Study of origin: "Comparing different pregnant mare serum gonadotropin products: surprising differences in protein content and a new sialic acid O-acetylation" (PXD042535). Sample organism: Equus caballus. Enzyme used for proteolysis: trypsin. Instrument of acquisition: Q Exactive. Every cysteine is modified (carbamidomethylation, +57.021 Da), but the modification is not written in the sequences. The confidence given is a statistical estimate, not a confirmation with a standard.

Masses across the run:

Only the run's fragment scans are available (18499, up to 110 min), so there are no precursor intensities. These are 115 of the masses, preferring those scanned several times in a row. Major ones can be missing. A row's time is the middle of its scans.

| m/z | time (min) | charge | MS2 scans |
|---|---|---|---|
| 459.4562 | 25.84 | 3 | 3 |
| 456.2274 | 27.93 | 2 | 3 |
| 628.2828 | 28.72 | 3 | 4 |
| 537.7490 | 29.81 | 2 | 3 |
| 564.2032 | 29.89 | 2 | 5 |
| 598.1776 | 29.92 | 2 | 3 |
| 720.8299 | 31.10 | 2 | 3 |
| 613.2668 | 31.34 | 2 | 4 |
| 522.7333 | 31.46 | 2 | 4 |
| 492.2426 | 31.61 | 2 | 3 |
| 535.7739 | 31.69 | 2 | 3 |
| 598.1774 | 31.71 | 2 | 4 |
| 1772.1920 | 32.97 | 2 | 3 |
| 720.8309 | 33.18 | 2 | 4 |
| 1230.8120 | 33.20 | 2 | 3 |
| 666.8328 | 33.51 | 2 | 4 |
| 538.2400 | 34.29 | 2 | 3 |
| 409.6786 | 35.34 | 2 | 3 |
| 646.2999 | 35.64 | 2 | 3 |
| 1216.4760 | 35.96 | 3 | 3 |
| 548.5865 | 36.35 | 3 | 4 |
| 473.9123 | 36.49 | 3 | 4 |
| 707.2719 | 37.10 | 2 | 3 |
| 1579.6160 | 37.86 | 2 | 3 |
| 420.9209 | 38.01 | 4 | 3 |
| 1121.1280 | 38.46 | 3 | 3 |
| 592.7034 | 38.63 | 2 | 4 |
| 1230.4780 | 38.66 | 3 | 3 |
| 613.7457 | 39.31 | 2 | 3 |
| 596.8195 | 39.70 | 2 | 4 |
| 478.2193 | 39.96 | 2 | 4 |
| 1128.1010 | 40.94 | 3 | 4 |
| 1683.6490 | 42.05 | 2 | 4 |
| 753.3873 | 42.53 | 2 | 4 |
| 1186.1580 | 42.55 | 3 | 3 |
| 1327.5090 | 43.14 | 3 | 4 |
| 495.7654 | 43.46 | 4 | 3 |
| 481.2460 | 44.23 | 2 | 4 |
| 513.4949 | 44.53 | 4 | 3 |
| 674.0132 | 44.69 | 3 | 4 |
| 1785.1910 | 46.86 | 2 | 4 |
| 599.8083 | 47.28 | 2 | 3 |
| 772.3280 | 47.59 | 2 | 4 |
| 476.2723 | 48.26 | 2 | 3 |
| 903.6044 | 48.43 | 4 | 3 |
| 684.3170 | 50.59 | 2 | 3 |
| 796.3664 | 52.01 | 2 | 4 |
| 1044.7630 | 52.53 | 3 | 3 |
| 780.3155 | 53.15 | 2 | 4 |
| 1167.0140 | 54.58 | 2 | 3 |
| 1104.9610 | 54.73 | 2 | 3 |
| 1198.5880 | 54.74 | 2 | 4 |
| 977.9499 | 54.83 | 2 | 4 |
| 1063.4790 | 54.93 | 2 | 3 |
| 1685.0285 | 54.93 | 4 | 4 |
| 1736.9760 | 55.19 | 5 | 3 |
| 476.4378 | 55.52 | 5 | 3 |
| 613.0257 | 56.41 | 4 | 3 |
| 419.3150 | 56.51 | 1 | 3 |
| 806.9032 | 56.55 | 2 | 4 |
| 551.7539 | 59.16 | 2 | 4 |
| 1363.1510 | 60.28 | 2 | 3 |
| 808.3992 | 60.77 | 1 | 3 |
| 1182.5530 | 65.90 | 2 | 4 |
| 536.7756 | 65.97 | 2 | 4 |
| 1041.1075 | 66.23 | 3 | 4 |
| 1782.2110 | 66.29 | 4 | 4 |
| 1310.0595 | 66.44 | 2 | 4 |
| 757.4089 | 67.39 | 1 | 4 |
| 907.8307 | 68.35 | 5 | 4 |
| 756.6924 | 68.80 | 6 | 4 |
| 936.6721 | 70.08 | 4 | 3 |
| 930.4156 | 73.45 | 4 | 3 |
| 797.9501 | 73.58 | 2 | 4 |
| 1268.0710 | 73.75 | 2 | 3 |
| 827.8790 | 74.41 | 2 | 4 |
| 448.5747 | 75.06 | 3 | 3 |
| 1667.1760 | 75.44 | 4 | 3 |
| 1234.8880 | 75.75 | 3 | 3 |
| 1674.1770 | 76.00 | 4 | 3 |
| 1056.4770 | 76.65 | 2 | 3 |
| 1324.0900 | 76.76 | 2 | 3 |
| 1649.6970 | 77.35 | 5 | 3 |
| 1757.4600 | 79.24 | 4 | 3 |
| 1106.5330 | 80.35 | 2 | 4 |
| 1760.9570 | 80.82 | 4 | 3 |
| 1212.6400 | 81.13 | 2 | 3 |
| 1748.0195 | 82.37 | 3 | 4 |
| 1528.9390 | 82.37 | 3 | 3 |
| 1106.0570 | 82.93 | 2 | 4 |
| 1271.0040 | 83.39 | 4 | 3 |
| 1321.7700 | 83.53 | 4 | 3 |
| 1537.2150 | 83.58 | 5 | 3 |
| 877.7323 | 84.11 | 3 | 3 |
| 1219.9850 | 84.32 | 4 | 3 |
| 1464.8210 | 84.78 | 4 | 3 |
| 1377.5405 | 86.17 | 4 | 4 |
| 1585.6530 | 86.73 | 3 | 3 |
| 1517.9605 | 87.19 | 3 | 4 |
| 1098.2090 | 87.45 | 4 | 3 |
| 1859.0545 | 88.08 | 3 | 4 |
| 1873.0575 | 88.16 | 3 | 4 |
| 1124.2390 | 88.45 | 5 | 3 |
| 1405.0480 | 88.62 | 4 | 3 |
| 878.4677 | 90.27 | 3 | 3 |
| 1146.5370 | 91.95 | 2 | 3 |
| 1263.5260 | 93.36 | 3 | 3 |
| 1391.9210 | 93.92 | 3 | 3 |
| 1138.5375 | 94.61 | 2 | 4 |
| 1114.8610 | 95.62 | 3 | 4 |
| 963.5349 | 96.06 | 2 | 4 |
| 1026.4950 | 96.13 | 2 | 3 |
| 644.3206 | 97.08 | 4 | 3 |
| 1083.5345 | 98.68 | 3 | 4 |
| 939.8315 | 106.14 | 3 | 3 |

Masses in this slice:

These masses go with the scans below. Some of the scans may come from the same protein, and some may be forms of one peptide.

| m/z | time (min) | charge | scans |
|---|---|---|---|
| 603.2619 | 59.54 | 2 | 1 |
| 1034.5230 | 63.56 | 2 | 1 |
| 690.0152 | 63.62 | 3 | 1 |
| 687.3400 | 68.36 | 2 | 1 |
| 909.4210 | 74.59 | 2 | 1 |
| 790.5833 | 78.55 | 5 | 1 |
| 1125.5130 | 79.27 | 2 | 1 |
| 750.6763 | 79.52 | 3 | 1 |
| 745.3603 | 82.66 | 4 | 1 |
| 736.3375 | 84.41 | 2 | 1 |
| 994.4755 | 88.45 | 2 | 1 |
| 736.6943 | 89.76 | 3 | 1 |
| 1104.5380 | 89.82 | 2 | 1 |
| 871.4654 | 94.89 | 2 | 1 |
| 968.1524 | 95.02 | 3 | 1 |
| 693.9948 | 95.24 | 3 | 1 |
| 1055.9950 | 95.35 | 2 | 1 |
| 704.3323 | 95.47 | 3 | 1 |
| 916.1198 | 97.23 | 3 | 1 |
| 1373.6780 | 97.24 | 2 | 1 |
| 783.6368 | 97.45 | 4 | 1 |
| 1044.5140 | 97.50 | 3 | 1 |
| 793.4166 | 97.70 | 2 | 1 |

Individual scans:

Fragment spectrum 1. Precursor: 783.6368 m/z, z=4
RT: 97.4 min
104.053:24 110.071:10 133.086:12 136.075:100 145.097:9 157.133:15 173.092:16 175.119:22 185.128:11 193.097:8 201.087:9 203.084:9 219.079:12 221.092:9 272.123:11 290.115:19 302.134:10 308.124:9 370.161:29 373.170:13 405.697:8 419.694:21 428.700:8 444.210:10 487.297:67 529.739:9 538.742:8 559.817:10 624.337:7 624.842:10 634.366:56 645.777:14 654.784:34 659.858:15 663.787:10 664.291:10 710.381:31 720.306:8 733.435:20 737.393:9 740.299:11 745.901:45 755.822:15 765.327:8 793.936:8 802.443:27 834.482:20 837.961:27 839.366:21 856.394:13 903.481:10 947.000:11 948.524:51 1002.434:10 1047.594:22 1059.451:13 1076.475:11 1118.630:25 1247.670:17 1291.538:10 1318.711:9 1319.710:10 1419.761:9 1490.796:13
Proposed sequence: QYDVHNVYGYSMAIATAEAVNTVFPSKR (99%)
Protein: Maltase-glucoamylase (MGAM, A0A3Q2LDB5)
Peak assignments:
- 104.05: imm M
- 110.07: imm H
- 136.08: imm Y
- 145.10: int AT-CO
- 157.13: int AI-CO
- 173.09: int AT
- 175.12: y1
- 185.13: int AI
- 193.10: int YG-CO
- 201.09: int AE
- 203.08: int MA
- 219.08: int SM
- 221.09: int YG
- 272.12: int AEA
- 290.12: int SMA
- 302.13: int TAE
- 308.12: int GYS
- 370.16: b6-H2O(2+)
- 373.17: int ATAE
- 419.69: b7-H2O(2+)
- 428.70: b7(2+)
- 487.30: y4
- 529.74: b9-H2O(2+)
- 538.74: b9(2+)
- 559.82: y10(2+)
- 624.34: y11(2+)
- 624.84: y11(2+) M+1
- 634.37: y5
- 654.78: b11-H2O(2+)
- 659.86: y12(2+)
- 663.79: b11(2+)
- 664.29: b11(2+) M+1
- 710.38: y13(2+)
- 720.31: b12-H2O(2+)
- 733.44: y6
- 737.39: y14-NH3(2+)
- 740.30: b6-NH3
- 745.90: y14(2+)
- 755.82: b13-H2O(2+)
- 793.94: y15-NH3(2+)
- 802.44: y15(2+)
- 834.48: y7
- 837.96: y16(2+)
- 839.37: b7-NH3
- 856.39: b7
- 903.48: y17(2+)
- 947.00: y18(2+)
- 948.52: y8
- 1002.43: b8-NH3
- 1047.59: y9
- 1059.45: b9-NH3
- 1076.48: b9
- 1118.63: y10
- 1247.67: y11
- 1318.71: y12
- 1319.71: y12 M+1
- 1419.76: y13
- 1490.80: y14

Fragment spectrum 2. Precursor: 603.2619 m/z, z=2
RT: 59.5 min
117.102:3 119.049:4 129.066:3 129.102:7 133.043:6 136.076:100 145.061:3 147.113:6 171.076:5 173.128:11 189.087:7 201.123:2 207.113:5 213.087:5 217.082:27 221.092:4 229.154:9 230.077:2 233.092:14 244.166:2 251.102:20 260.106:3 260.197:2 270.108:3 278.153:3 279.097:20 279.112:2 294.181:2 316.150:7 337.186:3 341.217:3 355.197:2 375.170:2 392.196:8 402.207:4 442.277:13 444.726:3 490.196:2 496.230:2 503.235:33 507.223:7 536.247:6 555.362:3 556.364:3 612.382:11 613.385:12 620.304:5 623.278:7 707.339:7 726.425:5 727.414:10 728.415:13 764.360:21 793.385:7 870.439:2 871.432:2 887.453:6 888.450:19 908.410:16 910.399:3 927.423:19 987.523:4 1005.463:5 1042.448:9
Proposed sequence: YDYGSLDNMK (99%)
Protein: Maltase-glucoamylase (MGAM, A0A3Q2LDB5)
Peak assignments:
- 129.10: y1-H2O
- 136.08: imm Y
- 145.06: int GS
- 147.11: y1
- 173.13: int SL-CO
- 201.12: int SL
- 221.09: int YG
- 230.08: int DN
- 251.10: a2
- 278.15: y2
- 279.10: b2
- 316.15: int SLD
- 375.17: y3-NH3
- 392.20: y3
- 490.20: y4-NH3
- 507.22: y4
- 620.30: y5
- 707.34: y6
- 764.36: y7
- 910.40: y8-NH3
- 927.42: y8
- 1042.45: y9

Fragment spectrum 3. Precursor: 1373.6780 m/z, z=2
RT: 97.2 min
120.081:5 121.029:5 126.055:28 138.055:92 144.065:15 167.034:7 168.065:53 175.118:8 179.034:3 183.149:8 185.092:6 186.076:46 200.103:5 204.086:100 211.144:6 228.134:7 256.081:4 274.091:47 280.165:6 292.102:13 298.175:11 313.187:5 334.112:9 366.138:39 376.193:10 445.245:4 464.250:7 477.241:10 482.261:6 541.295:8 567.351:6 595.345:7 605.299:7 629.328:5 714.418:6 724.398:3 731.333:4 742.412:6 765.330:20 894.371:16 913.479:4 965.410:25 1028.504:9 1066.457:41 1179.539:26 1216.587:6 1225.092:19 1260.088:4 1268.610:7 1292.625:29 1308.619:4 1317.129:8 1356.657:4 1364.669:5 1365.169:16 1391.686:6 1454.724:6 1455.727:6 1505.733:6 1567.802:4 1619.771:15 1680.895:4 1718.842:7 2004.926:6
Proposed sequence: LPSPSLFGNDVNNVLLTAECQTSNR (99%)
Protein: Maltase-glucoamylase (MGAM, A0A3Q2LDB5)
Peak assignments:
- 120.08: imm F
- 175.12: y1
- 183.15: a2
- 185.09: int PS
- 211.14: b2
- 280.17: b3-H2O
- 298.18: b3
- 376.19: y3
- 445.25: int PSLF
- 464.25: b5-H2O
- 477.24: y4
- 482.26: b5
- 567.35: a6
- 595.35: b6
- 605.30: y5
- 629.33: int PSPSLF
- 714.42: a7
- 724.40: b7-H2O
- 742.41: b7
- 765.33: y6
- 894.37: y7
- 913.48: b9
- 965.41: y8
- 1028.50: b10
- 1066.46: y9
- 1179.54: y10
- 1216.59: y22-NH3(2+)
- 1225.09: y22(2+)
- 1260.09: y23-NH3(2+)
- 1268.61: y23(2+)
- 1292.63: y11
- 1308.62: y24-NH3(2+)
- 1317.13: y24(2+)
- 1364.67: p-H2O(2+)
- 1365.17: p-NH3(2+)
- 1391.69: y12
- 1454.72: b14
- 1455.73: b14 M+1
- 1505.73: y13
- 1567.80: b15
- 1619.77: y14
- 1680.90: b16
- 1718.84: y15
- 2004.93: y18

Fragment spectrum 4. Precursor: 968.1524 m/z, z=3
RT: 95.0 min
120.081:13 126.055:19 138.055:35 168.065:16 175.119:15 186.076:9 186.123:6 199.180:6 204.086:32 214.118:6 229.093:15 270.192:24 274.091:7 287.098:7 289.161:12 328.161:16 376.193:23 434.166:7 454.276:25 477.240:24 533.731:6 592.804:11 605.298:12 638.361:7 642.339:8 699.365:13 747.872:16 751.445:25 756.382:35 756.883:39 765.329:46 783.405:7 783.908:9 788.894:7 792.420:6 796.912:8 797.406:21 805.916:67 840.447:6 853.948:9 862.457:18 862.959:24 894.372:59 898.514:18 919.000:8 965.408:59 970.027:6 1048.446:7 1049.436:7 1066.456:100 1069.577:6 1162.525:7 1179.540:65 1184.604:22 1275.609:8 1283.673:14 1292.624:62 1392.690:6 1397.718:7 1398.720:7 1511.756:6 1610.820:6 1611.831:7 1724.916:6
Against scan 3, the neutral mass is about 156.09 Da heavier. Shared peaks include that scan's y4, y5, y6, y7, y8, y9, y10 and y11. Moved by the same mass: that scan's b3 to 454.28 (b4 here), b5 to 638.36 (b6 here), b6 to 751.45 (b7 here), b7 to 898.51 (b8 here), b9 to 1069.58 (b10 here).
Proposed sequence: RLPSPSLFGNDVNNVLLTAECQTSNR (99%)
Protein: Maltase-glucoamylase (MGAM, A0A3Q2LDB5)
Peak assignments:
- 120.08: imm F
- 175.12: y1
- 186.12: int VN-CO
- 214.12: int VN
- 229.09: int NN
- 270.19: b2
- 287.10: int GND
- 289.16: y2
- 328.16: int VNN
- 376.19: y3
- 434.17: int FGND
- 454.28: b4
- 477.24: y4
- 533.73: y9(2+)
- 592.80: b11(2+)
- 605.30: y5
- 638.36: b6
- 642.34: b12(2+)
- 699.37: b13(2+)
- 747.87: b14-NH3(2+)
- 751.45: b7
- 756.38: b14(2+)
- 756.88: b14(2+) M+1
- 765.33: y6
- 796.91: b15-H2O(2+)
- 797.41: b15-NH3(2+)
- 805.92: b15(2+)
- 853.95: b16-NH3(2+)
- 862.46: b16(2+)
- 862.96: b16(2+) M+1
- 894.37: y7
- 898.51: b8
- 919.00: b17(2+)
- 965.41: y8
- 1048.45: y9-H2O
- 1049.44: y9-NH3
- 1066.46: y9
- 1069.58: b10
- 1179.54: y10
- 1184.60: b11
- 1283.67: b12
- 1292.62: y11
- 1397.72: b13
- 1398.72: b13 M+1
- 1511.76: b14
- 1610.82: b15
- 1611.83: b15 M+1

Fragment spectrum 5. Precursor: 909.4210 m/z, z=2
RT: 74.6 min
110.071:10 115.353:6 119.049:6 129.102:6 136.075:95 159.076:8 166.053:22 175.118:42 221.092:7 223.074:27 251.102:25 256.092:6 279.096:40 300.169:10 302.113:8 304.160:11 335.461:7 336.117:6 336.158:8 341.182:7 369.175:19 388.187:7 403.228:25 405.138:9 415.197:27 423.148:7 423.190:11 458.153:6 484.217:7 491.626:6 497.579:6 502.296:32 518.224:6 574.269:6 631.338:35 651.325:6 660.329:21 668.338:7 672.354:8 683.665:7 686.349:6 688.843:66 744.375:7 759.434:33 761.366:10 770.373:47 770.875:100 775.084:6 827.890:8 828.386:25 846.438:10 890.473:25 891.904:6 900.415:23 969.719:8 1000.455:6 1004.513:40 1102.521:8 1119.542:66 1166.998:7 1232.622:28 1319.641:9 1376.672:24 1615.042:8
Compared with scan 2, the neutral mass is about 612.32 Da heavier. Recurring here: scan 2's b2. Shifted by that mass: that scan's y1 to 759.43 (y6 here), y2 to 890.47 (y7 here), y3 to 1004.51 (y8 here), y4 to 1119.54 (y9 here), y5 to 1232.62 (y10 here).
Proposed sequence: YDYGSLDNMKEVVER (99%)
Protein: Maltase-glucoamylase (MGAM, A0A3Q2LDB5)
Peak assignments:
- 136.08: imm Y
- 175.12: y1
- 221.09: int YG
- 251.10: a2
- 279.10: b2
- 304.16: y2
- 336.12: int DYG
- 403.23: y3
- 423.15: int DYGS
- 502.30: y4
- 631.34: y5
- 651.33: y11-H2O(2+)
- 660.33: y11(2+)
- 688.84: y12(2+)
- 759.43: y6
- 761.37: y13-H2O(2+)
- 770.37: y13(2+)
- 827.89: y14(2+)
- 890.47: y7
- 900.42: p-H2O(2+)
- 1004.51: y8
- 1102.52: y9-NH3
- 1119.54: y9
- 1232.62: y10
- 1376.67: y12

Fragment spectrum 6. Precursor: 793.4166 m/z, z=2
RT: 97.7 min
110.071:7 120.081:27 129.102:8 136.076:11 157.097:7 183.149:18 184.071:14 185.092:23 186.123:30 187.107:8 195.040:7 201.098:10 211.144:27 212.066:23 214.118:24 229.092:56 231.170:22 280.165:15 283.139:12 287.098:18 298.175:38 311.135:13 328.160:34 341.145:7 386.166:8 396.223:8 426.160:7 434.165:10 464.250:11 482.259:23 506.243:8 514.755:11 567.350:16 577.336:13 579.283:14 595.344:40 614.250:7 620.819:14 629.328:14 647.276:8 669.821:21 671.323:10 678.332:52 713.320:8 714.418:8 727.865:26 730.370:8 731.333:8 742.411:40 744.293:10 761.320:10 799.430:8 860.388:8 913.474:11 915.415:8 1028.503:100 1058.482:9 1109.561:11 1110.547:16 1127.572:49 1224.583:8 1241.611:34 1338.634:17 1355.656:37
Compared with scan 3, this peptide measures about 1160.52 Da lighter. The peaks in common include scan 3's b2, b3, b5, b6, b7, b9 and b10. Shifted by that mass: scan 3's y12 to 231.17 (y2 here).
Proposed sequence: LPSPSLFGNDVNNVL (75%); else PLSPSLFGNDVNNVL (25%)
The order of two neighbouring residues is in doubt.
Protein: Maltase-glucoamylase (MGAM, A0A3Q2LDB5), if the peptide is right
Peak assignments (top candidate):
- 120.08: imm F
- 157.10: int PS-CO
- 183.15: a2
- 185.09: int PS
- 186.12: int VN-CO
- 201.10: int NN-CO
- 211.14: b2
- 214.12: int VN
- 229.09: int NN
- 231.17: y2
- 280.17: b3-H2O
- 287.10: int GND
- 298.18: b3
- 328.16: int VNN
- 386.17: int GNDV
- 434.17: int FGND
- 464.25: b5-H2O
- 482.26: b5
- 567.35: a6
- 577.34: b6-H2O
- 595.34: b6
- 629.33: int PSPSLF
- 714.42: a7
- 742.41: b7
- 799.43: b8
- 913.47: b9
- 1028.50: b10
- 1109.56: b11-H2O
- 1110.55: b11-NH3
- 1127.57: b11
- 1224.58: b12-NH3
- 1241.61: b12
- 1338.63: b13-NH3
- 1355.66: b13

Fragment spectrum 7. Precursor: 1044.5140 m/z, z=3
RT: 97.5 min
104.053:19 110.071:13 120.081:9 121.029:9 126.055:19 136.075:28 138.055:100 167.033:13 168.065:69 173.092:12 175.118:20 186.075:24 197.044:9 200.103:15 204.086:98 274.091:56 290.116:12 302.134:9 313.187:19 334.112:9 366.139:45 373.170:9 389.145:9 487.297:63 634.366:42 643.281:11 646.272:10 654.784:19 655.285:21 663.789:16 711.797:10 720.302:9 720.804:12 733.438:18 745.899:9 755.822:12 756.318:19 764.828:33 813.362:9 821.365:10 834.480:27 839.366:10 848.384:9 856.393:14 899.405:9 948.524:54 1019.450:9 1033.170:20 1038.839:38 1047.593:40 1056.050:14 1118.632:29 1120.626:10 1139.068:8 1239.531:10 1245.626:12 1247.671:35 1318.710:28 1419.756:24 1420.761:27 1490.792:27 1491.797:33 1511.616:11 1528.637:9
The same neutral mass as scan 1, in a different charge state and at about the same time. Recurring here: that scan's y8, y9, y10, y11, y12, y13, y14 and y14(2+).
Proposed sequence: QYDVHNVYGYSMAIATAEAVNTVFPSKR (99%)
Protein: Maltase-glucoamylase (MGAM, A0A3Q2LDB5)
Peak assignments:
- 104.05: imm M
- 110.07: imm H
- 120.08: imm F
- 136.08: imm Y
- 173.09: int AT
- 175.12: y1
- 290.12: int SMA
- 302.13: int TAE
- 313.19: int PSK
- 373.17: int ATAE
- 389.15: b3-H2O
- 487.30: y4
- 634.37: y5
- 643.28: b5
- 654.78: b11-H2O(2+)
- 655.29: b11-H2O(2+) M+1
- 663.79: b11(2+)
- 720.30: b12-H2O(2+)
- 720.80: b12-H2O(2+) M+1
- 733.44: y6
- 745.90: y14(2+)
- 755.82: b13-H2O(2+)
- 756.32: b13-NH3(2+)
- 764.83: b13(2+)
- 821.37: b14(2+)
- 834.48: y7
- 839.37: b7-NH3
- 856.39: b7
- 948.52: y8
- 1019.45: b8
- 1038.84: p-NH3(3+)
- 1047.59: y9
- 1118.63: y10
- 1239.53: b10
- 1247.67: y11
- 1318.71: y12
- 1419.76: y13
- 1420.76: y13 M+1
- 1490.79: y14
- 1491.80: y14 M+1
- 1511.62: b13-NH3
- 1528.64: b13

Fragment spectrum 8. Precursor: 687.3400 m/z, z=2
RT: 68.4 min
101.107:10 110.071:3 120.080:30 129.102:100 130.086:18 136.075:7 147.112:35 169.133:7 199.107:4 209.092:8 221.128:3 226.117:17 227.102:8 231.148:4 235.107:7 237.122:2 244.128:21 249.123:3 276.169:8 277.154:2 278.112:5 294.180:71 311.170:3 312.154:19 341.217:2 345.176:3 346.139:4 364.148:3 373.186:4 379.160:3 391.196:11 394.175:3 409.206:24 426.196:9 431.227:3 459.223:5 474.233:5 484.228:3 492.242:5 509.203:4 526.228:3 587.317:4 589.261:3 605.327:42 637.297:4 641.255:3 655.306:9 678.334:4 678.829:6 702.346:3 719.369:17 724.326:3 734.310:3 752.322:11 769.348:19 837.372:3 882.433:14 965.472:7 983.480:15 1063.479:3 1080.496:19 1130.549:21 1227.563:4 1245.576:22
Proposed sequence: KDFTYNPVDFK (99%)
Protein: Maltase-glucoamylase (MGAM, A0A3Q2LDB5)
Peak assignments:
- 101.11: a1
- 120.08: imm F
- 129.10: y1-H2O
- 130.09: y1-NH3
- 136.08: imm Y
- 147.11: y1
- 221.13: int FT-CO
- 226.12: b2-H2O
- 227.10: b2-NH3
- 244.13: b2
- 249.12: int FT
- 276.17: y2-H2O
- 277.15: y2-NH3
- 278.11: int YN
- 294.18: y2
- 311.17: int NPV
- 312.15: int PVD
- 346.14: int DFT-H2O
- 364.15: int DFT
- 373.19: b3-H2O
- 379.16: int TYN
- 391.20: b3
- 409.21: y3
- 426.20: int NPVD
- 459.22: int PVDF
- 474.23: b4-H2O
- 492.24: b4
- 526.23: int FTYN
- 587.32: y5-H2O
- 605.33: y5
- 637.30: b5-H2O
- 655.31: b5
- 678.33: p-H2O(2+)
- 678.83: p-NH3(2+)
- 702.35: y6-NH3
- 719.37: y6
- 752.32: b6-NH3
- 769.35: b6
- 882.43: y7
- 965.47: b8
- 983.48: y8
- 1080.50: b9
- 1130.55: y9
- 1227.56: b10
- 1245.58: y10

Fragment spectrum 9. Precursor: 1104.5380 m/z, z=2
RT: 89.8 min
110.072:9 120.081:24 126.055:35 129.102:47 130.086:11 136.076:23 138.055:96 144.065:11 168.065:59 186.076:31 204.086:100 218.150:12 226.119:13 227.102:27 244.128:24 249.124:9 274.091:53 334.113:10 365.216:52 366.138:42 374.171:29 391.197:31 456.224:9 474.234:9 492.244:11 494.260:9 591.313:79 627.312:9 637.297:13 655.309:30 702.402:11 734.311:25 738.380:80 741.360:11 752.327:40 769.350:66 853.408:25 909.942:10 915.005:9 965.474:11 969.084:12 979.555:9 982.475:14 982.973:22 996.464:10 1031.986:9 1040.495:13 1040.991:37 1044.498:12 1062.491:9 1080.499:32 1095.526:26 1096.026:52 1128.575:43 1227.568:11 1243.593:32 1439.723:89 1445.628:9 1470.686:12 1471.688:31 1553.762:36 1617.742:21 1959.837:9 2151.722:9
Against scan 8, this peptide measures about 834.40 Da heavier. Shared peaks include that scan's b2, b3, b4, b5, b6, b8, b9 and b10. Shifted by that mass: scan 8's y2 to 1128.58 (y9 here), y3 to 1243.59 (y10 here), y5 to 1439.72 (y12 here), y6 to 1553.76 (y13 here).
Proposed sequence: KDFTYNPVDFKDFPEFAK (99%)
Protein: Maltase-glucoamylase (MGAM, A0A3Q2LDB5)
Peak assignments:
- 120.08: imm F
- 129.10: y1-H2O
- 130.09: y1-NH3
- 136.08: imm Y
- 218.15: y2
- 226.12: b2-H2O
- 227.10: b2-NH3
- 244.13: b2
- 249.12: int FT
- 365.22: y3
- 374.17: b3-NH3
- 391.20: b3
- 474.23: b4-H2O
- 492.24: b4
- 494.26: y4
- 591.31: y5
- 627.31: a5
- 637.30: b5-H2O
- 655.31: b5
- 738.38: y6
- 741.36: a6
- 752.33: b6-NH3
- 769.35: b6
- 853.41: y7
- 965.47: b8
- 982.97: y16(2+)
- 1040.50: y17(2+)
- 1062.49: b9-H2O
- 1080.50: b9
- 1095.53: p-H2O(2+)
- 1096.03: p-NH3(2+)
- 1128.58: y9
- 1227.57: b10
- 1243.59: y10
- 1439.72: y12
- 1470.69: b12
- 1553.76: y13
- 1617.74: b13

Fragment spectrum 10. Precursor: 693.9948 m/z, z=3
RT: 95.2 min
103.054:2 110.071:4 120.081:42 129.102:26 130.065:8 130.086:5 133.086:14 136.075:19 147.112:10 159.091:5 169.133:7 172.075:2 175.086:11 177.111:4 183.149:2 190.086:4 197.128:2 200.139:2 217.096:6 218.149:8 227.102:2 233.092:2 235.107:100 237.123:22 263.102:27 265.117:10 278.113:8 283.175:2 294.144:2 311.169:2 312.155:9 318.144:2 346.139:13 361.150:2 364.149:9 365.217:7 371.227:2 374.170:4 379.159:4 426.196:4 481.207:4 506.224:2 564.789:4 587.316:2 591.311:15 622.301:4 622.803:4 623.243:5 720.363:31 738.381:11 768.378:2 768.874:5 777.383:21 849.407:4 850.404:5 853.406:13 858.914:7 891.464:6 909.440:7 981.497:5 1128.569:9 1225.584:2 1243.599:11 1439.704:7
Against scan 9, the neutral mass is about 128.10 Da lighter. Shared peaks include that scan's y2, y3, y5, y6, y7, y9, y10 and y12. Moved by the same mass: scan 9's b3 to 263.10 (b2 here), b4 to 364.15 (b3 here).
Proposed sequence: DFTYNPVDFKDFPEFAK (99%)
Protein: Maltase-glucoamylase (MGAM, A0A3Q2LDB5)
Peak assignments:
- 120.08: imm F
- 129.10: y1-H2O
- 130.09: y1-NH3
- 136.08: imm Y
- 147.11: y1
- 169.13: int PV-CO
- 197.13: int PV
- 200.14: y2-H2O
- 218.15: y2
- 227.10: int PE
- 235.11: a2
- 237.12: int TY-CO
- 263.10: b2
- 265.12: int TY
- 278.11: int YN
- 311.17: int NPV
- 312.16: int PVD
- 346.14: b3-H2O
- 361.15: int TYN-H2O
- 364.15: b3
- 365.22: y3
- 374.17: int FPE
- 379.16: int TYN
- 426.20: int NPVD
- 506.22: int DFKD
- 564.79: y9(2+)
- 587.32: int PVDFK
- 591.31: y5
- 622.30: y10(2+)
- 622.80: y10(2+) M+1
- 623.24: b5-H2O
- 720.36: y12(2+)
- 738.38: y6
- 768.38: y13-H2O(2+)
- 768.87: y13-NH3(2+)
- 777.38: y13(2+)
- 850.40: y14-NH3(2+)
- 853.41: y7
- 858.91: y14(2+)
- 909.44: y15(2+)
- 981.50: y8
- 1128.57: y9
- 1225.58: y10-H2O
- 1243.60: y10
- 1439.70: y12

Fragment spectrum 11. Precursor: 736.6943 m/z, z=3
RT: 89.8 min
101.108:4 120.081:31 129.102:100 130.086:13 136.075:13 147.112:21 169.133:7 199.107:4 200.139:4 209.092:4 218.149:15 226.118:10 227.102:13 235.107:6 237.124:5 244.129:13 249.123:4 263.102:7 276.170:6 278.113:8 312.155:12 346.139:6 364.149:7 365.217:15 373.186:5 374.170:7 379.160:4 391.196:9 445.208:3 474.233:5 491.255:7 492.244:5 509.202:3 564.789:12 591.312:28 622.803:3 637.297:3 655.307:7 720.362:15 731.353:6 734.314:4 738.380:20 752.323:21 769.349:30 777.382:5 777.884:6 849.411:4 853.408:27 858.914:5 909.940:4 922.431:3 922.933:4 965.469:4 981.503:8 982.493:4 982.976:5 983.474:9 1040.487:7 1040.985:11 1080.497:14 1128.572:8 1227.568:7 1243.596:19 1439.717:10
The same neutral mass as scan 9, at another charge and at about the same time. The peaks in common include scan 9's y5, y6, y7, y9, y10, y12, y16(2+) and y17(2+).
Proposed sequence: KDFTYNPVDFKDFPEFAK (99%)
Protein: Maltase-glucoamylase (MGAM, A0A3Q2LDB5)
Peak assignments:
- 101.11: a1
- 120.08: imm F
- 129.10: y1-H2O
- 130.09: y1-NH3
- 136.08: imm Y
- 147.11: y1
- 200.14: y2-H2O
- 218.15: y2
- 226.12: b2-H2O
- 227.10: b2-NH3
- 235.11: int DF-CO
- 244.13: b2
- 249.12: int FT
- 263.10: int DF
- 276.17: int FK
- 278.11: int YN
- 312.16: int PVD
- 346.14: int DFT-H2O
- 364.15: int DFT
- 365.22: y3
- 373.19: b3-H2O
- 374.17: b3-NH3
- 379.16: int TYN
- 391.20: b3
- 445.21: int PEFA
- 474.23: b4-H2O
- 491.26: y8(2+)
- 492.24: b4
- 564.79: y9(2+)
- 591.31: y5
- 637.30: b5-H2O
- 655.31: b5
- 720.36: y12(2+)
- 738.38: y6
- 752.32: b6-NH3
- 769.35: b6
- 777.38: y13(2+)
- 777.88: y13(2+) M+1
- 853.41: y7
- 858.91: y14(2+)
- 922.43: b15(2+)
- 922.93: b15(2+) M+1
- 965.47: b8
- 981.50: y8
- 982.98: y16(2+)
- 983.47: y16(2+) M+1
- 1040.49: y17(2+)
- 1040.99: y17(2+) M+1
- 1080.50: b9
- 1128.57: y9
- 1227.57: b10
- 1243.60: y10
- 1439.72: y12

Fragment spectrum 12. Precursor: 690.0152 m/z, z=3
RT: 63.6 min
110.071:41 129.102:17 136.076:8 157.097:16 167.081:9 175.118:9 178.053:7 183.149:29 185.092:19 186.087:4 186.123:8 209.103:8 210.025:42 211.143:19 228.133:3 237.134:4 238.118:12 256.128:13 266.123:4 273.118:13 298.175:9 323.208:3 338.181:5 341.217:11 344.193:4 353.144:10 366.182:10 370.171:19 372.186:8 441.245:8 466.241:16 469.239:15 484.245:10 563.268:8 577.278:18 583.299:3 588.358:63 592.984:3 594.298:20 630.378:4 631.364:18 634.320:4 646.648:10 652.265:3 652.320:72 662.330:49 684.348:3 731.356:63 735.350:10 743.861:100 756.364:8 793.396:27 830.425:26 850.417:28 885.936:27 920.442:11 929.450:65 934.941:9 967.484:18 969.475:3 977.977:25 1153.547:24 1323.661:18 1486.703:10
Proposed sequence: LPSANVYGLGEHVHQQYR (99%)
Protein: Maltase-glucoamylase (MGAM, A0A3Q2LDB5)
Peak assignments:
- 110.07: imm H
- 136.08: imm Y
- 157.10: int PS-CO
- 167.08: int PS-H2O
- 175.12: y1
- 183.15: a2
- 185.09: int PS
- 186.09: int AN
- 211.14: b2
- 228.13: int GLG
- 237.13: int HV
- 238.12: int PSA-H2O
- 256.13: int PSA
- 266.12: int HQ
- 273.12: int SAN
- 298.18: b3
- 338.18: y2
- 366.18: y5(2+)
- 370.17: int PSAN
- 372.19: int SANV
- 466.24: y3
- 469.24: int PSANV
- 484.25: y7(2+)
- 577.28: y9(2+)
- 594.30: y4
- 652.32: y17(3+)
- 662.33: y11(2+)
- 731.36: y5
- 735.35: y12-NH3(2+)
- 743.86: y12(2+)
- 793.40: y13(2+)
- 830.43: y6
- 850.42: y14(2+)
- 885.94: y15(2+)
- 920.44: y16-H2O(2+)
- 929.45: y16(2+)
- 967.48: y7
- 977.98: y17(2+)
- 1153.55: y9
- 1323.66: y11
- 1486.70: y12

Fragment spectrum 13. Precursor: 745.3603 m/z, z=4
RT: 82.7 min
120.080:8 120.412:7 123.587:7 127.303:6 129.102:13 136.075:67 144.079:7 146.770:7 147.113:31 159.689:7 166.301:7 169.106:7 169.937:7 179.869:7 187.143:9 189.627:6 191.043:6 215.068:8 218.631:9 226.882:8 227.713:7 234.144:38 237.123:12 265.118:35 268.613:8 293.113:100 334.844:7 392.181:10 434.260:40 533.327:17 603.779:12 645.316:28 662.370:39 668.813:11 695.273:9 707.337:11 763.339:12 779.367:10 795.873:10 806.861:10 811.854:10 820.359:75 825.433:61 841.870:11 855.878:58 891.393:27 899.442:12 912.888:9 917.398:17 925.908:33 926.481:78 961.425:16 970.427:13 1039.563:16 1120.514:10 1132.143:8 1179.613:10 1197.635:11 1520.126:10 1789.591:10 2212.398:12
Proposed sequence: YEVPHEHVQSFN[Deamidated]GNAASALTYEVTVSK (85%)
Protein: Maltase-glucoamylase (MGAM, A0A3Q2LDB5)
Peak assignments:
- 120.08: imm F
- 129.10: y1-H2O
- 136.08: imm Y
- 147.11: y1
- 234.14: y2
- 265.12: a2
- 293.11: b2
- 392.18: b3
- 434.26: y4
- 533.33: y5
- 603.78: b10(2+)
- 662.37: y6
- 763.34: b13(2+)
- 820.36: b14(2+)
- 825.43: y7
- 855.88: b15(2+)
- 891.39: b16(2+)
- 925.91: b17-H2O(2+)
- 926.48: y8
- 961.43: b18-H2O(2+)
- 970.43: b18(2+)
- 1039.56: y9
- 1179.61: y11-H2O
- 1197.64: y11

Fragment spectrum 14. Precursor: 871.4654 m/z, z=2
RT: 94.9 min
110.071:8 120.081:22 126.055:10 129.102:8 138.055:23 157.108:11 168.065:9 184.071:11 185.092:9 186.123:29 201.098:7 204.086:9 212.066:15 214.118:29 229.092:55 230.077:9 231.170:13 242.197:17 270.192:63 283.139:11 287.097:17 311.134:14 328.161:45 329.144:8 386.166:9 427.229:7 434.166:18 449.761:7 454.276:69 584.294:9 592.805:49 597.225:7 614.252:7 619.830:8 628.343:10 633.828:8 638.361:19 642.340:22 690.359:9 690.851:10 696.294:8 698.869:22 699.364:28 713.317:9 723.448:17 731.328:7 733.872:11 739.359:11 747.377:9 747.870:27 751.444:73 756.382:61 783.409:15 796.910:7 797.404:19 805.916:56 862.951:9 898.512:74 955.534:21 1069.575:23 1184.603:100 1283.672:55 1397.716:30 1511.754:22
Compared with scan 4, this peptide measures about 1160.52 Da lighter. Recurring here: that scan's b11(2+), b12, b12(2+), b13, b13(2+), b14, b14(2+) and b15(2+).
Proposed sequence: RLPSPSLFGNDVNNVL (99%)
Protein: Maltase-glucoamylase (MGAM, A0A3Q2LDB5)
Peak assignments:
- 120.08: imm F
- 185.09: int PS
- 186.12: int VN-CO
- 201.10: int NN-CO
- 214.12: int VN
- 229.09: int NN
- 230.08: int ND
- 231.17: y2
- 242.20: a2
- 270.19: b2
- 287.10: int GND
- 328.16: int VNN
- 329.14: int NDV
- 386.17: int GNDV
- 427.23: int VNNV
- 434.17: int FGND
- 449.76: b8(2+)
- 454.28: b4
- 584.29: b11-NH3(2+)
- 592.81: b11(2+)
- 633.83: b12-NH3(2+)
- 638.36: b6
- 642.34: b12(2+)
- 690.36: b13-H2O(2+)
- 690.85: b13-NH3(2+)
- 699.36: b13(2+)
- 723.45: a7
- 747.38: b14-H2O(2+)
- 747.87: b14-NH3(2+)
- 751.44: b7
- 756.38: b14(2+)
- 796.91: b15-H2O(2+)
- 797.40: b15-NH3(2+)
- 805.92: b15(2+)
- 862.95: p-NH3(2+)
- 898.51: b8
- 955.53: b9
- 1069.58: b10
- 1184.60: b11
- 1283.67: b12
- 1397.72: b13
- 1511.75: b14

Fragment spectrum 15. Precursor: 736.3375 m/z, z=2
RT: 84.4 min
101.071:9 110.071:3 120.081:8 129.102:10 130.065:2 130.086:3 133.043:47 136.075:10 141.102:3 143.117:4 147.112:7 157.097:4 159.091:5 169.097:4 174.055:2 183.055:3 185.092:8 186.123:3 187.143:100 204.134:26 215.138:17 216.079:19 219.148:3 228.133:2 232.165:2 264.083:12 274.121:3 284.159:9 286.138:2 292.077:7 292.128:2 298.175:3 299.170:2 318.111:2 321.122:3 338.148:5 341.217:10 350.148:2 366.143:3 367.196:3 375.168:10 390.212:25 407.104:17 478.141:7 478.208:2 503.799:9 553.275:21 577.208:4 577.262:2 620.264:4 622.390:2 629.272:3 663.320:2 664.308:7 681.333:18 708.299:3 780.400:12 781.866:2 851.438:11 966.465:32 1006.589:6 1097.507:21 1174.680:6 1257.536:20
Proposed sequence: TLCMDAVQYWGK (85%); else TICMDAVQYWGK (10%)
The sequence fits with Ile and with Leu.
Protein: Maltase-glucoamylase (MGAM, A0A3Q2LDB5)
Peak assignments (top candidate):
- 101.07: imm Q
- 129.10: y1-H2O
- 130.09: y1-NH3
- 133.04: imm C(cam)
- 136.08: imm Y
- 147.11: y1
- 159.09: imm W
- 186.12: y2-H2O
- 187.14: a2
- 204.13: y2
- 215.14: b2
- 228.13: int VQ
- 264.08: int CM-CO
- 274.12: int LC
- 286.14: int DAV
- 292.08: int CM
- 292.13: int QY
- 299.17: int AVQ
- 318.11: int MDA
- 350.15: int YW
- 375.17: b3
- 390.21: y3
- 407.10: int CMD
- 478.14: int CMDA
- 478.21: int QYW
- 553.28: y4
- 620.26: y10-H2O(2+)
- 629.27: y10(2+)
- 664.31: y5-NH3
- 681.33: y5
- 780.40: y6
- 851.44: y7
- 966.47: y8
- 1097.51: y9
- 1257.54: y10

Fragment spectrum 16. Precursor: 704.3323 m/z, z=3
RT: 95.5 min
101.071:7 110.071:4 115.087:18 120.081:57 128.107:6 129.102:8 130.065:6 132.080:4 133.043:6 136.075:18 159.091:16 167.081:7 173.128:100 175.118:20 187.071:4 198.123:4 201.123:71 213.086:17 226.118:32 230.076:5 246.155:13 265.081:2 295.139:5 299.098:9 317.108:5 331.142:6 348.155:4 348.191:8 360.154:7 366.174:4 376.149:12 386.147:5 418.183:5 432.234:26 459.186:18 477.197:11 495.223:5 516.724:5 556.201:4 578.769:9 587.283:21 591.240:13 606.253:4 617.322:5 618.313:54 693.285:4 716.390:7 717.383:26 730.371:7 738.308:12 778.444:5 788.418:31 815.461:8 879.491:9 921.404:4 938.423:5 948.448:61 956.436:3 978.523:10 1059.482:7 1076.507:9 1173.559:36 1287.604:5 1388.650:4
Proposed sequence: TVFPDYTNPQCAVWWAR (99%)
Protein: Maltase-glucoamylase (MGAM, A0A3Q2LDB5)
Peak assignments:
- 101.07: imm Q
- 120.08: imm F
- 133.04: imm C(cam)
- 136.08: imm Y
- 159.09: imm W
- 173.13: a2
- 175.12: y1
- 198.12: int PQ-CO
- 201.12: b2
- 213.09: int PD
- 226.12: int PQ
- 246.16: y2
- 331.14: int CAV
- 348.19: b3
- 360.15: int FPD
- 376.15: int PDY
- 386.15: int PQC
- 432.23: y3
- 477.20: int PDYT
- 578.77: y9-NH3(2+)
- 587.28: y9(2+)
- 591.24: int PDYTN
- 618.31: y4
- 717.38: y5
- 788.42: y6
- 921.40: b8-NH3
- 938.42: b8
- 948.45: y7
- 1059.48: y8-NH3
- 1076.51: y8
- 1173.56: y9
- 1287.60: y10
- 1388.65: y11

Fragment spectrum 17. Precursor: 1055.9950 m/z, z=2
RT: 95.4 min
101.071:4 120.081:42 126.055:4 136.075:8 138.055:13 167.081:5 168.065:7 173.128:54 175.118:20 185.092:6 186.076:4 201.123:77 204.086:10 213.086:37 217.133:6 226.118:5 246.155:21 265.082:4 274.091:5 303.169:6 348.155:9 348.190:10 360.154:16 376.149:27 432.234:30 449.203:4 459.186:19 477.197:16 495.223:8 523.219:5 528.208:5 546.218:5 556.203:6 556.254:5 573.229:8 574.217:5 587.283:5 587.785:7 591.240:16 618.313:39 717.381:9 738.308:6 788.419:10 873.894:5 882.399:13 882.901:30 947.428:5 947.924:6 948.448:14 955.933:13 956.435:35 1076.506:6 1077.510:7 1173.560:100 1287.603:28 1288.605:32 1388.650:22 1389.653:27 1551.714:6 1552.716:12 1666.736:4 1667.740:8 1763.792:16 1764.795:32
The same neutral mass as scan 16, at another charge and at about the same time. Recurring here: scan 16's y5, y6, y7, y8, y9, y9(2+), y10 and y11.
Proposed sequence: TVFPDYTNPQCAVWWAR (99%)
Protein: Maltase-glucoamylase (MGAM, A0A3Q2LDB5)
Peak assignments:
- 101.07: imm Q
- 120.08: imm F
- 136.08: imm Y
- 173.13: a2
- 175.12: y1
- 185.09: int PD-CO
- 201.12: b2
- 213.09: int PD
- 226.12: int PQ
- 246.16: y2
- 348.19: b3
- 360.15: int FPD
- 376.15: int PDY
- 432.23: y3
- 477.20: int PDYT
- 523.22: int FPDY
- 556.25: int PQCAV
- 587.28: y9(2+)
- 587.79: y9(2+) M+1
- 591.24: int PDYTN
- 618.31: y4
- 717.38: y5
- 788.42: y6
- 873.89: y14-NH3(2+)
- 882.40: y14(2+)
- 947.43: y15-NH3(2+)
- 947.92: y15-NH3(2+) M+1
- 948.45: y7
- 955.93: y15(2+)
- 1076.51: y8
- 1077.51: y8 M+1
- 1173.56: y9
- 1287.60: y10
- 1288.61: y10 M+1
- 1388.65: y11
- 1389.65: y11 M+1
- 1551.71: y12
- 1552.72: y12 M+1
- 1666.74: y13
- 1667.74: y13 M+1
- 1763.79: y14
- 1764.80: y14 M+1

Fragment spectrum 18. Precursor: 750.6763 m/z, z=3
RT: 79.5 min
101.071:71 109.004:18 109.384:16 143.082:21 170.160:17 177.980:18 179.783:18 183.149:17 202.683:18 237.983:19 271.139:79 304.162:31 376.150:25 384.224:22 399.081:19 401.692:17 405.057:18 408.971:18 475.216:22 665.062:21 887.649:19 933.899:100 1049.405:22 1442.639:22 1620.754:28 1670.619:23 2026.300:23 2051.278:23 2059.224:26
Proposed sequence: AAQLPYDVQHADIDYMDER (60%)
Protein: Maltase-glucoamylase (MGAM, A0A3Q2LDB5), if the peptide is right
Peak assignments:
- 101.07: imm Q
- 143.08: b2
- 271.14: b3
- 304.16: y2
- 376.15: int PYD
- 384.22: b4
- 475.22: int PYDV
- 933.90: y15(2+)

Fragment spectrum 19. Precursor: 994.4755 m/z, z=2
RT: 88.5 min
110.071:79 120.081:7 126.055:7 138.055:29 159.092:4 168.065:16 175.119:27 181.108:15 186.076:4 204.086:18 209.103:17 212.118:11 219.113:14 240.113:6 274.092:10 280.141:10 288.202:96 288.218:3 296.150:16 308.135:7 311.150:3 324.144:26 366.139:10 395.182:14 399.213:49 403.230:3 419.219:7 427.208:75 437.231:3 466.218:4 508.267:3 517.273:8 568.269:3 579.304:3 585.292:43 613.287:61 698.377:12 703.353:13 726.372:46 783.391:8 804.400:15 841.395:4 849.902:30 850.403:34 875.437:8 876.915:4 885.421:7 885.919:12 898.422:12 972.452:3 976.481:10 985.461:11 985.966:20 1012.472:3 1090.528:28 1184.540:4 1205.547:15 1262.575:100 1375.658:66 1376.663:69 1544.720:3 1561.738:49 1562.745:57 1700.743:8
Proposed sequence: FAAHWLGDNTATWNDLR (99%)
Protein: Maltase-glucoamylase (MGAM, A0A3Q2LDB5)
Peak assignments:
- 110.07: imm H
- 120.08: imm F
- 159.09: imm W
- 175.12: y1
- 181.11: int AH-CO
- 209.10: int AH
- 219.11: b2
- 280.14: int AAH
- 288.20: y2
- 296.15: int HW-CO
- 324.14: int HW
- 395.18: int AHW
- 399.21: a4
- 403.23: y3
- 427.21: b4
- 437.23: int HWL
- 466.22: int AAHW
- 508.27: int AHWL
- 517.27: y4
- 585.29: a5
- 613.29: b5
- 698.38: a6
- 703.35: y5
- 726.37: b6
- 783.39: b7
- 804.40: y6
- 841.40: y14-NH3(2+)
- 849.90: y14(2+)
- 850.40: y14(2+) M+1
- 875.44: y7
- 876.92: y15-NH3(2+)
- 885.42: y15(2+)
- 885.92: y15(2+) M+1
- 898.42: b8
- 976.48: y8
- 985.46: p-H2O(2+)
- 985.97: p-NH3(2+)
- 1012.47: b9
- 1090.53: y9
- 1184.54: b11
- 1205.55: y10
- 1262.58: y11
- 1375.66: y12
- 1376.66: y12 M+1
- 1544.72: y13-NH3
- 1561.74: y13
- 1562.75: y13 M+1
- 1700.74: b15

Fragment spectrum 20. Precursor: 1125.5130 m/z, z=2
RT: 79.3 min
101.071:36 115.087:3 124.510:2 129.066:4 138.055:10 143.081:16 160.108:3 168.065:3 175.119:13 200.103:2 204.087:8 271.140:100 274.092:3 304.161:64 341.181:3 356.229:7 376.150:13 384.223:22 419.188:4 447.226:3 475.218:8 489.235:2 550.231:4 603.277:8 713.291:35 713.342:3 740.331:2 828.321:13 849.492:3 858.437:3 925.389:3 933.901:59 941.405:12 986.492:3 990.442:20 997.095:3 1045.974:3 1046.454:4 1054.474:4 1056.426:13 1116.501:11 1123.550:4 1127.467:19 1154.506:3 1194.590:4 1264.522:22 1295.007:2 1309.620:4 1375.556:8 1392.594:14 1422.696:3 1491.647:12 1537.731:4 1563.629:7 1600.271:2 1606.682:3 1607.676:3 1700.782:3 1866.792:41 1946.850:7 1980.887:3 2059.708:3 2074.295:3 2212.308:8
Proposed sequence: AAQLPYDVQHADIDYMDER (99%)
Protein: Maltase-glucoamylase (MGAM, A0A3Q2LDB5)
Peak assignments:
- 101.07: imm Q
- 115.09: a2
- 143.08: b2
- 175.12: y1
- 200.10: int AQ
- 271.14: b3
- 304.16: y2
- 356.23: a4
- 376.15: int PYD
- 384.22: b4
- 419.19: y3
- 475.22: int PYDV
- 489.24: int LPYD
- 550.23: y4
- 603.28: int PYDVQ
- 713.29: y5
- 740.33: int PYDVQH
- 828.32: y6
- 858.44: b8
- 925.39: y15-NH3(2+)
- 933.90: y15(2+)
- 941.41: y7
- 986.49: b9
- 990.44: y16(2+)
- 1054.47: y17(2+)
- 1056.43: y8
- 1116.50: p-H2O(2+)
- 1123.55: b10
- 1127.47: y9
- 1194.59: b11
- 1264.52: y10
- 1309.62: b12
- 1375.56: y11-NH3
- 1392.59: y11
- 1422.70: b13
- 1491.65: y12
- 1537.73: b14
- 1606.68: y13
- 1607.68: y13 M+1
- 1700.78: b15
- 1866.79: y15
- 1946.85: b17

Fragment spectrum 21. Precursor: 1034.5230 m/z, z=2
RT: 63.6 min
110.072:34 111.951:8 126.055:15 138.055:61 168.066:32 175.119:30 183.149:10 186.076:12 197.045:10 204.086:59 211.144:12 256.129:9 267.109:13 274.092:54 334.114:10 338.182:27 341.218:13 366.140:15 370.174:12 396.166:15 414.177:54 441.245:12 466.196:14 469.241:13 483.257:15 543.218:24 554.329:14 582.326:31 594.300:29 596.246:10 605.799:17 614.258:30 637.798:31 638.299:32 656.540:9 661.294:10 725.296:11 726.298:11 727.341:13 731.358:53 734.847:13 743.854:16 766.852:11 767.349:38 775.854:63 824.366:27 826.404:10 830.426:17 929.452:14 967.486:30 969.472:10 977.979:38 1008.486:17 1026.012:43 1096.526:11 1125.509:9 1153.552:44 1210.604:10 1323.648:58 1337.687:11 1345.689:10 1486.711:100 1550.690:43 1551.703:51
The same neutral mass as scan 12, in a different charge state and at about the same time. Recurring here: that scan's y5, y6, y7, y9, y11, y12, y16(2+) and y17(2+).
Proposed sequence: LPSANVYGLGEHVHQQYR (99%)
Protein: Maltase-glucoamylase (MGAM, A0A3Q2LDB5)
Peak assignments:
- 110.07: imm H
- 175.12: y1
- 183.15: a2
- 211.14: b2
- 256.13: int PSA
- 267.11: int EH
- 338.18: y2
- 370.17: int PSAN
- 469.24: int PSANV
- 483.26: b5
- 554.33: a6
- 582.33: b6
- 594.30: y4
- 731.36: y5
- 830.43: y6
- 929.45: y16(2+)
- 967.49: y7
- 969.47: y17-NH3(2+)
- 977.98: y17(2+)
- 1026.01: p-NH3(2+)
- 1096.53: y8
- 1153.55: y9
- 1323.65: y11
- 1337.69: b13
- 1486.71: y12

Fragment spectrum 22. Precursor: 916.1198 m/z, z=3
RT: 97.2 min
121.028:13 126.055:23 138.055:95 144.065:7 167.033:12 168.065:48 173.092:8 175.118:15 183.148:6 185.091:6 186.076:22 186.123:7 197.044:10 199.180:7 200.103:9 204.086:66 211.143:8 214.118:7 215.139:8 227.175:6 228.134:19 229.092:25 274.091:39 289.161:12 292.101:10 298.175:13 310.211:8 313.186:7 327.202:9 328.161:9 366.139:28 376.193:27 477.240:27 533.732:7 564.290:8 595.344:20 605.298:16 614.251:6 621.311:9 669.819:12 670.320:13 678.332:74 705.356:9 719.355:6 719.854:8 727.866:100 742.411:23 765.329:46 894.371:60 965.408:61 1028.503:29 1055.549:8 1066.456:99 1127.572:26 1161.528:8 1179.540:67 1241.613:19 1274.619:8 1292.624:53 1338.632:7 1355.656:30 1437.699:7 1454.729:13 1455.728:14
Same neutral mass as scan 3, in a different charge state and at about the same time. The peaks in common include that scan's y4, y5, y6, y7, y8, y9, y10 and y11.
Proposed sequence: LPSPSLFGNDVNNVLLTAECQTSNR (98%)
Protein: Maltase-glucoamylase (MGAM, A0A3Q2LDB5)
Peak assignments:
- 173.09: int TA
- 175.12: y1
- 183.15: a2
- 185.09: int PS
- 186.12: int VN-CO
- 199.18: int LL-CO
- 211.14: b2
- 214.12: int VN
- 215.14: int LT
- 227.18: int LL
- 229.09: int NN
- 289.16: y2
- 298.18: b3
- 327.20: int NVL
- 328.16: int VNN
- 376.19: y3
- 477.24: y4
- 533.73: y9(2+)
- 595.34: b6
- 605.30: y5
- 742.41: b7
- 765.33: y6
- 894.37: y7
- 965.41: y8
- 1028.50: b10
- 1066.46: y9
- 1127.57: b11
- 1161.53: y10-H2O
- 1179.54: y10
- 1241.61: b12
- 1274.62: y11-H2O
- 1292.62: y11
- 1338.63: b13-NH3
- 1355.66: b13
- 1437.70: b14-NH3
- 1454.73: b14
- 1455.73: b14 M+1

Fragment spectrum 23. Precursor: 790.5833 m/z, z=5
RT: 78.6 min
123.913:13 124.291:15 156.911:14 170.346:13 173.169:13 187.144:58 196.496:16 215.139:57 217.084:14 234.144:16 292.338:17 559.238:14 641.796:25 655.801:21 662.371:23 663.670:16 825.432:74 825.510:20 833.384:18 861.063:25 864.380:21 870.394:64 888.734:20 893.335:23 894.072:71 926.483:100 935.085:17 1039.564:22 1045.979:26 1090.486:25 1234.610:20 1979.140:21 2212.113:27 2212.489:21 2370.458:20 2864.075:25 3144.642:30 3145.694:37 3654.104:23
Proposed sequence: LTDQNQDRYEVPHEHVQSFNGNAASALTYEVTVSK via the M+1 peak (30%); else LTDQN[Deamidated]QDRYEVPHEHVQSFNGNAASALTYEVTVSK (15%)
A deamidated peptide is hard to tell from a heavier isotope of the unmodified one.
Protein: Maltase-glucoamylase (MGAM, A0A3Q2LDB5), if the peptide is right
Peak assignments (top candidate):
- 187.14: a2
- 215.14: b2
- 234.14: y2
- 662.37: y6
- 825.43: y7
- 870.39: b22(3+)
- 894.07: b23(3+)
- 926.48: y8
- 1039.56: y9

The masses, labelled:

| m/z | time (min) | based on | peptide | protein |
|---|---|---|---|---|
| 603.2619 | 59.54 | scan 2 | YDYGSLDNMK | MGAM |
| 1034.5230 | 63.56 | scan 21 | LPSANVYGLGEHVHQQYR | MGAM |
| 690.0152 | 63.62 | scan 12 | LPSANVYGLGEHVHQQYR | MGAM |
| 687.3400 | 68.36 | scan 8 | KDFTYNPVDFK | MGAM |
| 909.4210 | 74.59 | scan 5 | YDYGSLDNMKEVVER | MGAM |
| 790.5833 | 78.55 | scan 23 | LTDQNQDRYEVPHEHVQSFNGNAASALTYEVTVSK via the M+1 peak (only a guess) | MGAM, if the peptide is right |
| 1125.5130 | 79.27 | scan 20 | AAQLPYDVQHADIDYMDER | MGAM |
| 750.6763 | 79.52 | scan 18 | AAQLPYDVQHADIDYMDER (uncertain) | MGAM, if the peptide is right |
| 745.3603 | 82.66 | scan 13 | YEVPHEHVQSFN[Deamidated]GNAASALTYEVTVSK | MGAM |
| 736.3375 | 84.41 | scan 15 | TLCMDAVQYWGK | MGAM |
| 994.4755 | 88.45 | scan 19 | FAAHWLGDNTATWNDLR | MGAM |
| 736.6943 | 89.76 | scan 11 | KDFTYNPVDFKDFPEFAK | MGAM |
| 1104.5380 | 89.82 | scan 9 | KDFTYNPVDFKDFPEFAK | MGAM |
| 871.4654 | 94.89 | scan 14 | RLPSPSLFGNDVNNVL | MGAM |
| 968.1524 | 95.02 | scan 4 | RLPSPSLFGNDVNNVLLTAECQTSNR | MGAM |
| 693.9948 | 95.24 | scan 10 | DFTYNPVDFKDFPEFAK | MGAM |
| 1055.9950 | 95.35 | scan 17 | TVFPDYTNPQCAVWWAR | MGAM |
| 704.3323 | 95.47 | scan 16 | TVFPDYTNPQCAVWWAR | MGAM |
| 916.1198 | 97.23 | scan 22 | LPSPSLFGNDVNNVLLTAECQTSNR | MGAM |
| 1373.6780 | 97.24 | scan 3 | LPSPSLFGNDVNNVLLTAECQTSNR | MGAM |
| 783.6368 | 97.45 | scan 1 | QYDVHNVYGYSMAIATAEAVNTVFPSKR | MGAM |
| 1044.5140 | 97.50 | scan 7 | QYDVHNVYGYSMAIATAEAVNTVFPSKR | MGAM |
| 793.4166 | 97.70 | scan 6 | LPSPSLFGNDVNNVL (uncertain) | MGAM, if the peptide is right |

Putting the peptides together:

- Scans 1, 2, 3, 4, 5, 7, 8, 9, 10, 11, 12, 13, 14, 15, 16, 17, 19, 20, 21 and 22: 15 peptides of Maltase-glucoamylase (MGAM, A0A3Q2LDB5). These scans cover residues 185-210, 223-249, 286-303, 413-427, 430-466, 524-540, 595-634 and 649-665 of its 1885 residues. Scans 6, 18 and 23 may belong here too.